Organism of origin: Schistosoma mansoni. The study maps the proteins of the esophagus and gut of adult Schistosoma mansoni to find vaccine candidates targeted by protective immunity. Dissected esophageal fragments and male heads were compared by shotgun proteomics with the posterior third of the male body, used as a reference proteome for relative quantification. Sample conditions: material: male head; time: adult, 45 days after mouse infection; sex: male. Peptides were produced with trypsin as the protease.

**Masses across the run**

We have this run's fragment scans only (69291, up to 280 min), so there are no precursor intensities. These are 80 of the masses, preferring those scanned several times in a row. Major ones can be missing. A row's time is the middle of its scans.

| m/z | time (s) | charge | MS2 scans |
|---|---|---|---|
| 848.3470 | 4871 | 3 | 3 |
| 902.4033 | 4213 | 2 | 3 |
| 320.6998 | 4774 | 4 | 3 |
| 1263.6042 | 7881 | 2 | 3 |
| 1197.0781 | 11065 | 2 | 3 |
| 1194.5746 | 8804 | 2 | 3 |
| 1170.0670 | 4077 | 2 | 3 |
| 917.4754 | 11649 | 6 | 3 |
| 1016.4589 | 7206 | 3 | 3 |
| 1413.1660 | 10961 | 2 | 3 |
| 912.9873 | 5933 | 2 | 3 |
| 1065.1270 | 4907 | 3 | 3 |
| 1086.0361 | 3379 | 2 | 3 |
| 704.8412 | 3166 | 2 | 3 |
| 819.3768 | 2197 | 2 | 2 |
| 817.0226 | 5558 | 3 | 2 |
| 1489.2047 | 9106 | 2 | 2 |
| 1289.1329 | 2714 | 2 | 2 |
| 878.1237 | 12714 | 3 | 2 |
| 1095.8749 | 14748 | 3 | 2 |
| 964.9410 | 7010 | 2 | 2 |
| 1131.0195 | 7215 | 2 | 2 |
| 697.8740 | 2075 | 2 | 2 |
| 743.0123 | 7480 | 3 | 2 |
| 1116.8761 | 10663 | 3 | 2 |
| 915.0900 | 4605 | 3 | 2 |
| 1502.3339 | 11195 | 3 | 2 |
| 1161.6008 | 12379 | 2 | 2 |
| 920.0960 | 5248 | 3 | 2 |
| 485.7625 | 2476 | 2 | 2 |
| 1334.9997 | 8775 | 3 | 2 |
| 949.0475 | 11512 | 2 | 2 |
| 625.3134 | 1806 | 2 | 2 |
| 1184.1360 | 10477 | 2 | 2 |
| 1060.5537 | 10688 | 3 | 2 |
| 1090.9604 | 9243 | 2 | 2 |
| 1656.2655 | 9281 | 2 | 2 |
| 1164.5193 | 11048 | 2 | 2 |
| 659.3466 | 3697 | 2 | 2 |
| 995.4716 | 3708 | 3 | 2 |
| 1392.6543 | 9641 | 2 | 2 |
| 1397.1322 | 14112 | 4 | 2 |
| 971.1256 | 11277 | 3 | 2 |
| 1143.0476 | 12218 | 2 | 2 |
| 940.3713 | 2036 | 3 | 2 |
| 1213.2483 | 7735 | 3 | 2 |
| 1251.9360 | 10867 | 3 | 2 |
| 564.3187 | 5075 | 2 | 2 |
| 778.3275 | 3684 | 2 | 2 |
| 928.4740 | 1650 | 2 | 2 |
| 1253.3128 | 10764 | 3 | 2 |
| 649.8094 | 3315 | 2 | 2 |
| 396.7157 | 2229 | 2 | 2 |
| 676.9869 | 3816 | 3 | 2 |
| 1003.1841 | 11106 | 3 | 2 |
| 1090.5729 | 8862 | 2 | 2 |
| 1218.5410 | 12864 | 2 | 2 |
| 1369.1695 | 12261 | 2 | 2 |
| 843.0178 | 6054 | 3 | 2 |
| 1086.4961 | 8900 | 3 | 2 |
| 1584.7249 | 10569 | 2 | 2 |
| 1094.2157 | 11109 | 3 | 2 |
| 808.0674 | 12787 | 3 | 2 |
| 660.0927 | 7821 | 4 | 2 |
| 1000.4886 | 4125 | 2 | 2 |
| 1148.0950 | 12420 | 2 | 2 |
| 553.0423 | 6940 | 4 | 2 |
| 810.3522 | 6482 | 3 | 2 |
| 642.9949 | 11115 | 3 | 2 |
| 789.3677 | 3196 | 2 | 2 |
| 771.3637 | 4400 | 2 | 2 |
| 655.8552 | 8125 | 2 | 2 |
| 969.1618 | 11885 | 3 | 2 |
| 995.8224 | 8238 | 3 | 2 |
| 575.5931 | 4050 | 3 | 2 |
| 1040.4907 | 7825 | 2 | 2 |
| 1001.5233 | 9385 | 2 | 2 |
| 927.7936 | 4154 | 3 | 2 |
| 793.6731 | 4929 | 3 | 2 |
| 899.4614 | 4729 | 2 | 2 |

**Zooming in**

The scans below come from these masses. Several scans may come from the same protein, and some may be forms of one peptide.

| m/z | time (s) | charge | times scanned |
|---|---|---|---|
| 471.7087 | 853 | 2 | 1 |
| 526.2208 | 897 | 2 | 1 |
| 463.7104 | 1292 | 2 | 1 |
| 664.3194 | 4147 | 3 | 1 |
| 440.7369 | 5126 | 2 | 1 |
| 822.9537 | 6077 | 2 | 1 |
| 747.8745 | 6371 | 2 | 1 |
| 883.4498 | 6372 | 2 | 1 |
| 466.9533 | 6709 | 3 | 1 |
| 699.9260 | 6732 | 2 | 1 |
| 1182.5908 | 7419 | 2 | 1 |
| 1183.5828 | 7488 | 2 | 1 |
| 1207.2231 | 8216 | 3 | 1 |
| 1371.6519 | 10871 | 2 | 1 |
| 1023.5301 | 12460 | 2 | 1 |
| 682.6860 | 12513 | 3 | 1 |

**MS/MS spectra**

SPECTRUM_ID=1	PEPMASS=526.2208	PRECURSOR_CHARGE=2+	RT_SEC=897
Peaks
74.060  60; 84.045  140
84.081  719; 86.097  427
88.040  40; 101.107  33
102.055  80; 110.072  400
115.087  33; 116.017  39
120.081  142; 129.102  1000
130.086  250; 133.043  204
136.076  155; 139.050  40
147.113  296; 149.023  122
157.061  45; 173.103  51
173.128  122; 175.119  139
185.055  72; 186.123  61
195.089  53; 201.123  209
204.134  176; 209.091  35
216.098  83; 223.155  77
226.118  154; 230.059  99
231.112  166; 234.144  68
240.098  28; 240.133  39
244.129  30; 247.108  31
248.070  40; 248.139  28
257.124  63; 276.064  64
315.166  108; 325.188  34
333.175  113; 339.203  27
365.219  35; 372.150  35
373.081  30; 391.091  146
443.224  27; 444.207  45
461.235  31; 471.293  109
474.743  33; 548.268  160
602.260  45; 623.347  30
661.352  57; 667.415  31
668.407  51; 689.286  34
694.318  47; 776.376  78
Peptide call: C[+57.0215]DDLSQEGK (firm, 99%)
Source protein: Calponin (A0A3Q0KL35)
Interpreted peaks: immonium E-H2O 84.05 | immonium K-NH3 84.08 | immonium L/I 86.10 | immonium D 88.04 | immonium K 101.11 | immonium E 102.06 | y1-H2O 129.10 | y1-NH3 130.09 | a1 133.04 | y1 147.11 | y2-H2O 186.12 | y2 204.13 | a2 248.07 | b2 276.06 | y3-H2O 315.17 | y3 333.18 | b3-H2O 373.08 | b3 391.09 | y4-H2O 443.22 | y4-NH3 444.21 | y4 461.24 | y5 548.27 | y6 661.35 | y7 776.38

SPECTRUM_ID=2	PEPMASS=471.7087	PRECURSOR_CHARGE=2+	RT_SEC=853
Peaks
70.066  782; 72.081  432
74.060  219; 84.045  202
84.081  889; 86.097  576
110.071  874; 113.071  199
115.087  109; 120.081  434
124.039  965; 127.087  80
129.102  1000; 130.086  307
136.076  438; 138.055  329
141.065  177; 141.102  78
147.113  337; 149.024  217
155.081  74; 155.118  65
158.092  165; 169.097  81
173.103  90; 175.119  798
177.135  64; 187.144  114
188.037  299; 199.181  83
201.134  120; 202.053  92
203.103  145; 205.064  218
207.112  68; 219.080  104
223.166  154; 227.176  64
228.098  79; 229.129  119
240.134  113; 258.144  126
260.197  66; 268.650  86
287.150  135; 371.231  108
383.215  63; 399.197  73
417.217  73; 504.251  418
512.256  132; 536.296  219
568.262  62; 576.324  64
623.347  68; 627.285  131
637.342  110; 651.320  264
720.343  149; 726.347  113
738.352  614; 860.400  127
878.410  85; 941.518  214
Peptide call: GM[+15.9949]SFSNQR (firm, 99%)
Source protein: Calponin (A0A3Q0KL35)
Interpreted peaks: immonium Q-NH3 84.05 | immonium F 120.08 | b2-CH4SO 141.07 | y1-NH3 158.09 | y1 175.12 | b2 205.06 | b3-CH4SO 228.10 | y3 417.22 | y4 504.25 | y5 651.32 | y6-H2O 720.34 | y6 738.35

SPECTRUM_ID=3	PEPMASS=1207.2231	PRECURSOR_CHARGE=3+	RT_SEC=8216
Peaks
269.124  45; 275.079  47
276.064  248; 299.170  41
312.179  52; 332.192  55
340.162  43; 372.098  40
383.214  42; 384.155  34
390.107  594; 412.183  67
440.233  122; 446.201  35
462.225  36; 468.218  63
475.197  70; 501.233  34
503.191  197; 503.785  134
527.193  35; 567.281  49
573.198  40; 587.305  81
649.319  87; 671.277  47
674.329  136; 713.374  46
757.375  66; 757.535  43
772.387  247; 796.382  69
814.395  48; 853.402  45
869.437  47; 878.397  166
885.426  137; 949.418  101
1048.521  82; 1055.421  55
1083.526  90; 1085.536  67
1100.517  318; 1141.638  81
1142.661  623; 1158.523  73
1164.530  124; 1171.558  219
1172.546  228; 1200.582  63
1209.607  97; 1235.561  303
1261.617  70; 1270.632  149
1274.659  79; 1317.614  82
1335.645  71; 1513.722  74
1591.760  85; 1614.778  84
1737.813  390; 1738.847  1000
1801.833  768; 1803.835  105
Peptide call: C[+57.0215]DNLSADGASVIGLQM[+15.9949]GLPQNQVASQAGM[+15.9949]SFGAHR (good, 90%)
Source protein: Calponin (A0A3Q0KL35)
Interpreted peaks: b2 276.06 | int(GLQ) 299.17 | y2 312.18 | int(PQN) 340.16 | b3-H2O 372.10 | y3 383.21 | b3 390.11 | y4 440.23 | int(PQNQ) 468.22 | a4 475.20 | b4 503.19 | b5-NH3 573.20 | y5 587.31 | y6 674.33 | y7-CH4SO 757.38 | y8-CH4SO 814.40 | y8 878.40 | y9-CH4SO 885.43 | y9 949.42 | y11-CH4SO 1100.52 | y11 1164.53 | y22-H2O^2 1171.56 | y23-NH3^2 1200.58 | y12 1235.56 | y13-CH4SO 1270.63 | y13-NH3 1317.61 | y17 1801.83

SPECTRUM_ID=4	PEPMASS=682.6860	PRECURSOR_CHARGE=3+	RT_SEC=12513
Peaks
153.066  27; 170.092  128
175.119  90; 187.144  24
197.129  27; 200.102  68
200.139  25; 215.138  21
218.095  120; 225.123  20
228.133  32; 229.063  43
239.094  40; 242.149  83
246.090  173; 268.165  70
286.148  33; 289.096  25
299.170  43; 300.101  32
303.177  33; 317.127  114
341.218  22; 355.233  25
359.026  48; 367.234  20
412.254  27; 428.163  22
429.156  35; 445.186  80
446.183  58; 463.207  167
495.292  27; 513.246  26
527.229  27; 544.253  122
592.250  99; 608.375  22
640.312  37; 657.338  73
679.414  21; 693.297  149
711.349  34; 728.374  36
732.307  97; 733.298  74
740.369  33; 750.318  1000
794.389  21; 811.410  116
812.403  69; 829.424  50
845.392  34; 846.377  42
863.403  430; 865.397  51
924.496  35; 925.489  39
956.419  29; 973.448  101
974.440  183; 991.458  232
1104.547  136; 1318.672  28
Peptide call: NMAQVLATLLQLGTEC[+57.0215]QR (firm, 99%)
Source protein: Calponin (A0A3Q0KL35)
Interpreted peaks: y1 175.12 | int(TL-CO) 187.14 | int(TL-H2O) 197.13 | int(AQ) 200.10 | int(QV-CO) 200.14 | int(TL) 215.14 | a2 218.10 | int(QV) 228.13 | b2-NH3 229.06 | int(LQ) 242.15 | b2 246.09 | y2-NH3 286.15 | int(C[+57.0215]Q) 289.10 | int(AQV) 299.17 | b3-NH3 300.10 | y2 303.18 | b3 317.13 | int(QVL) 341.22 | int(LLQ) 355.23 | int(AQVL) 412.25 | b4-NH3 428.16 | b4 445.19 | y3-NH3 446.18 | y3 463.21 | b5-NH3 527.23 | b5 544.25 | y4 592.25 | b6-NH3 640.31 | b6 657.34 | y5 693.30 | b7-NH3 711.35 | b7 728.37 | y6-H2O 732.31 | y6-NH3 733.30 | y6 750.32 | b8-H2O 811.41 | b8-NH3 812.40 | b8 829.42 | y7-H2O 845.39 | y7-NH3 846.38 | y7 863.40 | b9-H2O 924.50 | y8-H2O 973.45 | y8-NH3 974.44 | y8 991.46 | y9 1104.55 | y11 1318.67

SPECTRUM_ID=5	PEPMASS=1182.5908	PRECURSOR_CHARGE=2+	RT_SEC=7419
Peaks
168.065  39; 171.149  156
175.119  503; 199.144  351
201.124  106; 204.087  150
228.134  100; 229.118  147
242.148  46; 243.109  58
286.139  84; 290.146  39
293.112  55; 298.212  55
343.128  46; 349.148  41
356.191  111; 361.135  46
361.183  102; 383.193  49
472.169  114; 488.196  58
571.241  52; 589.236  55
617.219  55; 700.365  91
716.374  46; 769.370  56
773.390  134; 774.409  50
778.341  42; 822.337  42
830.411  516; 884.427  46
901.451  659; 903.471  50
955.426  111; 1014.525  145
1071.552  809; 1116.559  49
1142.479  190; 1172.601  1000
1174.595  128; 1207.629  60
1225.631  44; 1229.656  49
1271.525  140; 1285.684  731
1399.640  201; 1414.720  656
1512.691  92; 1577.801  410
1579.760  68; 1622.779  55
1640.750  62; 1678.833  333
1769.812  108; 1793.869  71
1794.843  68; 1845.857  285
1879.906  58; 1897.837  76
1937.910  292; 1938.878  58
Peptide call: VVVEGSDTYELTGLAGGGQQIDR (firm, 99%)
Source protein: Putative atp synthase subunit d (G4VGY6)
Interpreted peaks: a2 171.15 | y1 175.12 | b2 199.14 | int(VE-CO) 201.12 | int(VE) 229.12 | int(QI) 242.15 | int(GGQ) 243.11 | int(VEG) 286.14 | y2 290.15 | int(YE) 293.11 | b3 298.21 | int(GSDT) 361.14 | y6 716.37 | b8-H2O 769.37 | y7 773.39 | y8 830.41 | y9-NH3 884.43 | y9 901.45 | y10 1014.53 | y11 1071.55 | y12 1172.60 | y13 1285.68 | y14 1414.72 | y15 1577.80 | y16 1678.83 | y17 1793.87 | y19 1937.91

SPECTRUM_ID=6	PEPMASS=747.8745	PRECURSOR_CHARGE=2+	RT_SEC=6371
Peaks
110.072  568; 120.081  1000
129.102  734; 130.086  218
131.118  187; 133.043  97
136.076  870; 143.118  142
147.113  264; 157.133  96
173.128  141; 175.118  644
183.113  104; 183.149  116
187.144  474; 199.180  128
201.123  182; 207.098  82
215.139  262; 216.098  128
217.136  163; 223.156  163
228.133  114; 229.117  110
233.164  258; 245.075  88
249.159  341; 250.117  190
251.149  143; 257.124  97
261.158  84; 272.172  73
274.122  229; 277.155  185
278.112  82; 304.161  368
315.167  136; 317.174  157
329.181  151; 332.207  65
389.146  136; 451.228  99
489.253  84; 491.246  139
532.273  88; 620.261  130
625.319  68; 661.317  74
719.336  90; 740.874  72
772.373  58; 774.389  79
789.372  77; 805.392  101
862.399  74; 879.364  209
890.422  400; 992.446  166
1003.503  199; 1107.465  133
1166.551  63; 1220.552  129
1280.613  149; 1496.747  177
Peptide call: TLNYITQELDER (firm, 99%)
Source protein: Putative atp synthase subunit d (G4VGY6)
Interpreted peaks: immonium Y 136.08 | y1 175.12 | a2 187.14 | b2 215.14 | y2 304.16 | b3 329.18 | y4 532.27 | y5 661.32 | y6 789.37 | y7 890.42 | y8 1003.50 | y10 1280.61

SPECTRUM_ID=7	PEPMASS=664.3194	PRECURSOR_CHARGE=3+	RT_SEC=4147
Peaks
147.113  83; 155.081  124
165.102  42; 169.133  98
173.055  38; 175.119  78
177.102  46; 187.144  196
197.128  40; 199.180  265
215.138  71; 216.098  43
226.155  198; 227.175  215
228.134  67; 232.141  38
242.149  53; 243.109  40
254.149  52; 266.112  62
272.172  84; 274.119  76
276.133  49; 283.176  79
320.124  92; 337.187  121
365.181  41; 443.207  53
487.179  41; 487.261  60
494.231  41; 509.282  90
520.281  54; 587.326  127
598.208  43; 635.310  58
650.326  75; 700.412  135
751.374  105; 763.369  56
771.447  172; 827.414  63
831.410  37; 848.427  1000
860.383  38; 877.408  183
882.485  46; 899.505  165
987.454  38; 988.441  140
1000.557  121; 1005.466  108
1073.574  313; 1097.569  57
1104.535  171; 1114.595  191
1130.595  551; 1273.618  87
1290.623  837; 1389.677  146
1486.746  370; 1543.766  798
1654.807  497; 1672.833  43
Peptide call: N[+0.9840]GFQGPVC[+57.0215]GPKPTYSQPR (good, 90%)
Source protein: Calponin (A0A3Q0KL35)
Interpreted peaks: int(GP) 155.08 | int(PV-CO) 169.13 | b2 173.06 | y1 175.12 | int(PV) 197.13 | int(SQ) 216.10 | int(PK) 226.16 | int(GPV) 254.15 | y2 272.17 | int(FQ) 276.13 | int(GPK) 283.18 | b3 320.12 | int(C[+57.0215]GPK) 443.21 | y4 487.26 | y5 650.33 | y6 751.37 | y15-H2O^2 827.41 | y7 848.43 | y9 1073.57 | y10 1130.60 | y11 1290.62 | y13 1486.75 | y14 1543.77 | y15-NH3 1654.81

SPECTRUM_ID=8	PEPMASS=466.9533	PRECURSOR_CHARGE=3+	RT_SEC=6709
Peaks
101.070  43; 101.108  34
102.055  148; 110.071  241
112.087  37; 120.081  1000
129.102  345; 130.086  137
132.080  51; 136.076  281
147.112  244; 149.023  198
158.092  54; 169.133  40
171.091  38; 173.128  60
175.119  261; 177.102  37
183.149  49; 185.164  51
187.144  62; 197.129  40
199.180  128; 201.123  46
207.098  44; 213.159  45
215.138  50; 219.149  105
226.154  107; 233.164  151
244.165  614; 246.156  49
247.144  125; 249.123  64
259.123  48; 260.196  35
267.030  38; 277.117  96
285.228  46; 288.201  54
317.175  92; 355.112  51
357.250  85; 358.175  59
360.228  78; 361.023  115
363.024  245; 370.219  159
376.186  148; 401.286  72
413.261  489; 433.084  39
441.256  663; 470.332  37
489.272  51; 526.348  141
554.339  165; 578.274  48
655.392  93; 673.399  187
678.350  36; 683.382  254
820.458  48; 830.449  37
Peptide call: RVNAIEFVIIPK (firm, 99%)
Source protein: Putative atp synthase subunit d (G4VGY6)
Interpreted peaks: immonium K 101.11 | immonium E 102.06 | immonium R-NH3 112.09 | b2-NH3^2 120.08 | y1-H2O 129.10 | y1-NH3 130.09 | y1 147.11 | b3-NH3^2 177.10 | y2-H2O 226.15 | y2 244.17 | y3 357.25 | int(EFV-H2O) 358.18 | int(FVI) 360.23 | b3 370.22 | int(EFV) 376.19 | a4 413.26 | b4 441.26 | y4 470.33 | int(IEFV) 489.27 | a5 526.35 | b5 554.34 | a6 655.39 | b6 683.38 | b7 830.45

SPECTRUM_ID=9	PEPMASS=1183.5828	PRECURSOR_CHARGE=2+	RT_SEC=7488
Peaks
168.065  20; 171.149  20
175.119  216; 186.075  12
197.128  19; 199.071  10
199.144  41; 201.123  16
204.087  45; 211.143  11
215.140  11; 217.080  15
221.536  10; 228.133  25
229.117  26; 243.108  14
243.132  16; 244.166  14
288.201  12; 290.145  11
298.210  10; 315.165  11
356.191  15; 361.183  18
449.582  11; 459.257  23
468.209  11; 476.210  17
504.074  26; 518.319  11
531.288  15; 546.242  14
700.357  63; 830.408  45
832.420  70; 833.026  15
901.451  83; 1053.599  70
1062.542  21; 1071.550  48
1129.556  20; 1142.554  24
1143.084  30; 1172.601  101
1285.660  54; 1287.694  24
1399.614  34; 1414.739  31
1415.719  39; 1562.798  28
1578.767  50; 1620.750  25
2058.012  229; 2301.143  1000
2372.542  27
Peptide call: VVVEGSDTYELTGLAGGGQQIDR selected as M+2 (good, 90%)
Source protein: Putative atp synthase subunit d (G4VGY6)
Interpreted peaks: a2 171.15 | y1 175.12 | b2 199.14 | int(GGQ) 243.11 | y2 290.15 | b3 298.21 | y4 531.29 | y8 830.41 | y9 901.45 | y11 1071.55 | y12 1172.60 | y14 1414.74 | b21-NH3 2058.01

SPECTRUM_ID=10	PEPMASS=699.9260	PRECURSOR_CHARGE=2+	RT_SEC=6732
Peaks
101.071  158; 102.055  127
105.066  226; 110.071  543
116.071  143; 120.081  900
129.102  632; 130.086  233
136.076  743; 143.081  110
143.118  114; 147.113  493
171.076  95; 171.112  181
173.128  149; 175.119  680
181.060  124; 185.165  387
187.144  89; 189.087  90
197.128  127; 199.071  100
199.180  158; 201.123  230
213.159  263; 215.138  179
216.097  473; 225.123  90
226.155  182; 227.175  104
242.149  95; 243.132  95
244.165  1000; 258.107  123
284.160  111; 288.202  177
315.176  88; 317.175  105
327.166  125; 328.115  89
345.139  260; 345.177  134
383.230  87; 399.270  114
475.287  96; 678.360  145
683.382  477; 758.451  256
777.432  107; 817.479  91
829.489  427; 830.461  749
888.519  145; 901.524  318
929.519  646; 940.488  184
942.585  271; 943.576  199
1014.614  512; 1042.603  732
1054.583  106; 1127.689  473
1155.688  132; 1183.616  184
The same neutral mass as scan 8, at another charge and at about the same time. The peaks in common include scan 8's b6, y1 and y2.
Peptide call: RVNAIEFVIIPK (firm, 99%)
Source protein: Putative atp synthase subunit d (G4VGY6)
Interpreted peaks: immonium E 102.06 | immonium F 120.08 | y1-H2O 129.10 | y1-NH3 130.09 | y1 147.11 | y2-H2O 226.16 | y2 244.17 | b6 683.38 | a8 901.52 | b8 929.52 | a9 1014.61 | b9 1042.60 | a10 1127.69 | b10 1155.69

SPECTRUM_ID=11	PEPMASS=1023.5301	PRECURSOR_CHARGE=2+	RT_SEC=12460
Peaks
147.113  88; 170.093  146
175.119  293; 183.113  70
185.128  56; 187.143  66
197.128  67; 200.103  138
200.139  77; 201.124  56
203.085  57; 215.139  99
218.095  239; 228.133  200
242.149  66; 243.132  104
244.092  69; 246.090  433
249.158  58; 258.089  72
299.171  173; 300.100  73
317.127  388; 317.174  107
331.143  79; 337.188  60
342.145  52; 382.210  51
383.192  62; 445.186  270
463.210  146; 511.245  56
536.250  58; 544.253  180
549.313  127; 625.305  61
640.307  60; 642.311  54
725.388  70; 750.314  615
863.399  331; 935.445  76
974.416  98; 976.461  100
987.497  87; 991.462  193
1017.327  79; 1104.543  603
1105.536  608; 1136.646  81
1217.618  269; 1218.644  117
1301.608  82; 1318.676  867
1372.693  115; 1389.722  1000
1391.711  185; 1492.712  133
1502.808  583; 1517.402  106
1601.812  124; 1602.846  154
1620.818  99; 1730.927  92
Same neutral mass as scan 4, at another charge. Shared peaks include scan 4's b5, y1, y3, y6, y7, y8, y9 and y11.
Peptide call: NMAQVLATLLQLGTEC[+57.0215]QR (firm, 99%)
Source protein: Calponin (A0A3Q0KL35)
Interpreted peaks: y1 175.12 | int(LA) 185.13 | int(TL-CO) 187.14 | int(TL-H2O) 197.13 | int(AQ) 200.10 | int(QV-CO) 200.14 | int(MA) 203.09 | int(TL) 215.14 | a2 218.10 | int(QV) 228.13 | int(LQ) 242.15 | b2 246.09 | int(AQV) 299.17 | b3-NH3 300.10 | b3 317.13 | int(MAQ) 331.14 | b4 445.19 | y3 463.21 | b5 544.25 | b6-NH3 640.31 | y6 750.31 | y7 863.40 | y8 991.46 | y9 1104.54 | y10 1217.62 | y11 1318.68 | y12-NH3 1372.69 | y12 1389.72 | y13 1502.81

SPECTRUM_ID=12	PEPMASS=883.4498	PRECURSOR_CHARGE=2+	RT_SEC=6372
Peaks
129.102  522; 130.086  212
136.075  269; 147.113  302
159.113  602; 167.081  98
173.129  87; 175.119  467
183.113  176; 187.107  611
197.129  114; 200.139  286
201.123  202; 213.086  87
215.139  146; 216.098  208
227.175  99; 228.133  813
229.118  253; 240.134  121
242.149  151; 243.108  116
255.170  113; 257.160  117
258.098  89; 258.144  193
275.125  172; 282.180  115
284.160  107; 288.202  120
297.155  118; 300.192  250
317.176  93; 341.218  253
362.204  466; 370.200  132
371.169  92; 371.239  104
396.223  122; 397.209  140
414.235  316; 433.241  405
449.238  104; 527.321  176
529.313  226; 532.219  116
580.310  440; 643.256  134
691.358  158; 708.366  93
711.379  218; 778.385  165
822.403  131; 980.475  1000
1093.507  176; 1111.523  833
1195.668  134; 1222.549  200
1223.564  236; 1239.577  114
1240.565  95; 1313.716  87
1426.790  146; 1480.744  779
Peptide call: SVINLQMGTNQFASQK (firm, 99%)
Source protein: Calponin (A0A3Q0KL35)
Interpreted peaks: y1-H2O 129.10 | y1-NH3 130.09 | y1 147.11 | a2 159.11 | b2 187.11 | int(IN-CO) 200.14 | int(TN) 216.10 | int(IN) 228.13 | int(LQ) 242.15 | int(NQ) 243.11 | y2-H2O 257.16 | y2-NH3 258.14 | b3-H2O 282.18 | b3 300.19 | int(INL) 341.22 | y3 362.20 | b4-H2O 396.22 | b4-NH3 397.21 | b4 414.24 | y4 433.24 | b5 527.32 | y5 580.31 | y6 708.37 | y7 822.40 | y9 980.48 | y10-H2O 1093.51 | y10 1111.52 | y11-NH3 1222.55 | y11 1239.58

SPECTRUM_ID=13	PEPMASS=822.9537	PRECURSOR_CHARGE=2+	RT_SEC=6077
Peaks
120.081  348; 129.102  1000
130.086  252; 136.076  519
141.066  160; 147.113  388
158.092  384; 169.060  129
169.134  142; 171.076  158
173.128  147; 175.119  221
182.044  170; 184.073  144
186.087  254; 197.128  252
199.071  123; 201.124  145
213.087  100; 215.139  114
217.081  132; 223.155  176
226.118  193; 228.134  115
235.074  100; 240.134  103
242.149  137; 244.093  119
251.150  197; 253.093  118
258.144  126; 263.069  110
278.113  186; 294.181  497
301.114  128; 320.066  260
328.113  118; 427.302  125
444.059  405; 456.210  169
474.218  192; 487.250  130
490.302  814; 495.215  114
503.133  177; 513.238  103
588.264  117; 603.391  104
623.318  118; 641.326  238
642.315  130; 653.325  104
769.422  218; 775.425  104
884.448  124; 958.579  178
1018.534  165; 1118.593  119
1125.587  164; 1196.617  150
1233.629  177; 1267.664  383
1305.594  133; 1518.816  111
Peptide call: TDKENVAGVQLPVFK (firm, 99%)
Source protein: Putative atp synthase subunit d (G4VGY6)
Interpreted peaks: immonium F 120.08 | y1-H2O 129.10 | y1-NH3 130.09 | y1 147.11 | b2-H2O 199.07 | b2 217.08 | int(VAG) 228.13 | y2 294.18 | b4-H2O 456.21 | b4 474.22 | y4 490.30 | b5 588.26 | y5 603.39 | y9 958.58

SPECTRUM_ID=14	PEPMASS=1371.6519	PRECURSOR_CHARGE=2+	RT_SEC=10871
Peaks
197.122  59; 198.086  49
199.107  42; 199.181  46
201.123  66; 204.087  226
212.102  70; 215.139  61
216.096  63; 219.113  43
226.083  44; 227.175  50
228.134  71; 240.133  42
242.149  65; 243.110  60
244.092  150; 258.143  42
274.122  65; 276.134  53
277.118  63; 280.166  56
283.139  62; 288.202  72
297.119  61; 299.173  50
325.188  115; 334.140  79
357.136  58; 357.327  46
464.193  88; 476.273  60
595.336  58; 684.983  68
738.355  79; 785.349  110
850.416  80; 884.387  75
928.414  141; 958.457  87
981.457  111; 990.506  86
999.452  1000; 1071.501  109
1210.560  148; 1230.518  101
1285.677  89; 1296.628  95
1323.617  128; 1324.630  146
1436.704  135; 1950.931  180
Peptide call: GFELASADHAPNILNQDENEGQILF (good, 90%)
Source protein: Putative atp synthase subunit d (G4VGY6)
Interpreted peaks: int(APN) 283.14 | int(GQI) 299.17 | int(PNI) 325.19 | b3 334.14 | b9 928.41 | b10-H2O 981.46 | b10 999.45 | b12 1210.56 | b13 1323.62 | b13 M+1 1324.63 | b14 1436.70

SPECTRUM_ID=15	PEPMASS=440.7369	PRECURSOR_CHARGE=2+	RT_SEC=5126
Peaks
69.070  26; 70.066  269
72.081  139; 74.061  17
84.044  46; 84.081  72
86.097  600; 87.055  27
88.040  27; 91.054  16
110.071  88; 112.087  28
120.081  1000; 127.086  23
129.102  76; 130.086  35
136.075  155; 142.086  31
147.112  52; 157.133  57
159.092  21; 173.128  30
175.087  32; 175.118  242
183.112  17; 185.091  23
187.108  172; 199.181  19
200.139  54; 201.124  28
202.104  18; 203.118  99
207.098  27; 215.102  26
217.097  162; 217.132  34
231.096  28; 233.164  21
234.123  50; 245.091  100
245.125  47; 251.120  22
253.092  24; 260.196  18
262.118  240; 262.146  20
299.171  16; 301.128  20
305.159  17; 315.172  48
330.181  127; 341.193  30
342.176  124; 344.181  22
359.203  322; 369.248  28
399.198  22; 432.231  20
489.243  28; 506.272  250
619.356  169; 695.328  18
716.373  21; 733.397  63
Peptide call: FNIFPSR (firm, 99%)
Source protein: Putative atp synthase subunit d (G4VGY6)
Interpreted peaks: immonium P 70.07 | immonium L/I 86.10 | immonium N 87.06 | immonium R-NH3 112.09 | immonium F 120.08 | y1 175.12 | int(PS) 185.09 | a2 234.12 | b2-NH3 245.09 | y2-NH3 245.13 | b2 262.12 | y3-H2O 341.19 | y3-NH3 342.18 | y3 359.20 | y4-NH3 489.24 | y4 506.27 | y5 619.36 | y6-NH3 716.37 | y6 733.40

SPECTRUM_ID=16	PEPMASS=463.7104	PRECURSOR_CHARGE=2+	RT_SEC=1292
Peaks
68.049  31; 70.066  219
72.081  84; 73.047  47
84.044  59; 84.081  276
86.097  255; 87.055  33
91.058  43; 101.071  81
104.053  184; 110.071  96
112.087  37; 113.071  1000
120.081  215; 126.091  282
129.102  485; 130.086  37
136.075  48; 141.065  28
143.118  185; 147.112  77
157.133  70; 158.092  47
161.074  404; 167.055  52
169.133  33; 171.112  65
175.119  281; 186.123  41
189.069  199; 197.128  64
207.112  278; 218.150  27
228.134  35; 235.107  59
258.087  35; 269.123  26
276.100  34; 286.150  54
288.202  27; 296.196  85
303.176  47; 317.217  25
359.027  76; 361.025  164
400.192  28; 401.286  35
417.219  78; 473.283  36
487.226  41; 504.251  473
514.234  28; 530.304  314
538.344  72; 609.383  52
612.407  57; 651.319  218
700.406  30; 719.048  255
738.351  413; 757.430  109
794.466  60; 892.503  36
Compared with scan 2, the neutral mass is about 16.00 Da lighter. Recurring here: that scan's y1, y3, y4, y5 and y6. Moved by the same mass: that scan's b2 to 189.07.
Peptide call: GMSFSNQR (firm, 99%)
Source protein: Calponin (A0A3Q0KL35)
Interpreted peaks: immonium Q-NH3 84.04 | immonium N 87.06 | immonium Q 101.07 | immonium M 104.05 | immonium R-NH3 112.09 | immonium F 120.08 | y1-NH3 158.09 | a2 161.07 | y1 175.12 | b2 189.07 | b3-H2O 258.09 | b3 276.10 | y2-NH3 286.15 | y2 303.18 | y3-NH3 400.19 | y3 417.22 | y4-NH3 487.23 | y4 504.25 | y5 651.32 | y6 738.35

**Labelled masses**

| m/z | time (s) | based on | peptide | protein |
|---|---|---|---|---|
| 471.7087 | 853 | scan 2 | GM[+15.9949]SFSNQR | Calponin (A0A3Q0KL35) |
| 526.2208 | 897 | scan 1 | C[+57.0215]DDLSQEGK | Calponin (A0A3Q0KL35) |
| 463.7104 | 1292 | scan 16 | GMSFSNQR | Calponin (A0A3Q0KL35) |
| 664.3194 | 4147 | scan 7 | N[+0.9840]GFQGPVC[+57.0215]GPKPTYSQPR | Calponin (A0A3Q0KL35) |
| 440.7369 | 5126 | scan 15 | FNIFPSR | Putative atp synthase subunit d (G4VGY6) |
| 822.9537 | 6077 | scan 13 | TDKENVAGVQLPVFK | Putative atp synthase subunit d (G4VGY6) |
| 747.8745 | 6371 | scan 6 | TLNYITQELDER | Putative atp synthase subunit d (G4VGY6) |
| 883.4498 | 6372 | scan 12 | SVINLQMGTNQFASQK | Calponin (A0A3Q0KL35) |
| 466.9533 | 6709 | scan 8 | RVNAIEFVIIPK | Putative atp synthase subunit d (G4VGY6) |
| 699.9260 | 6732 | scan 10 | RVNAIEFVIIPK | Putative atp synthase subunit d (G4VGY6) |
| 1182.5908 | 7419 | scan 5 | VVVEGSDTYELTGLAGGGQQIDR | Putative atp synthase subunit d (G4VGY6) |
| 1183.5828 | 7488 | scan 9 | VVVEGSDTYELTGLAGGGQQIDR selected as M+2 | Putative atp synthase subunit d (G4VGY6) |
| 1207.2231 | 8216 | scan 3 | C[+57.0215]DNLSADGASVIGLQM[+15.9949]GLPQNQVASQAGM[+15.9949]SFGAHR | Calponin (A0A3Q0KL35) |
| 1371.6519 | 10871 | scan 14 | GFELASADHAPNILNQDENEGQILF | Putative atp synthase subunit d (G4VGY6) |
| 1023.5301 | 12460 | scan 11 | NMAQVLATLLQLGTEC[+57.0215]QR | Calponin (A0A3Q0KL35) |
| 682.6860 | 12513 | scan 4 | NMAQVLATLLQLGTEC[+57.0215]QR | Calponin (A0A3Q0KL35) |

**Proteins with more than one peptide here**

- Scans 1, 2, 3, 4, 7, 11, 12 and 16: 6 peptides of Calponin (A0A3Q0KL35). These scans cover residues 127-162, 229-236, 243-267 and 321-355 of its 361 residues.
- Scans 5, 6, 8, 9, 10, 13, 14 and 15: 6 peptides of Putative atp synthase subunit d (G4VGY6). These scans cover residues 8-14, 98-135, 170-181, 185-196 and 226-250 of its 250 residues.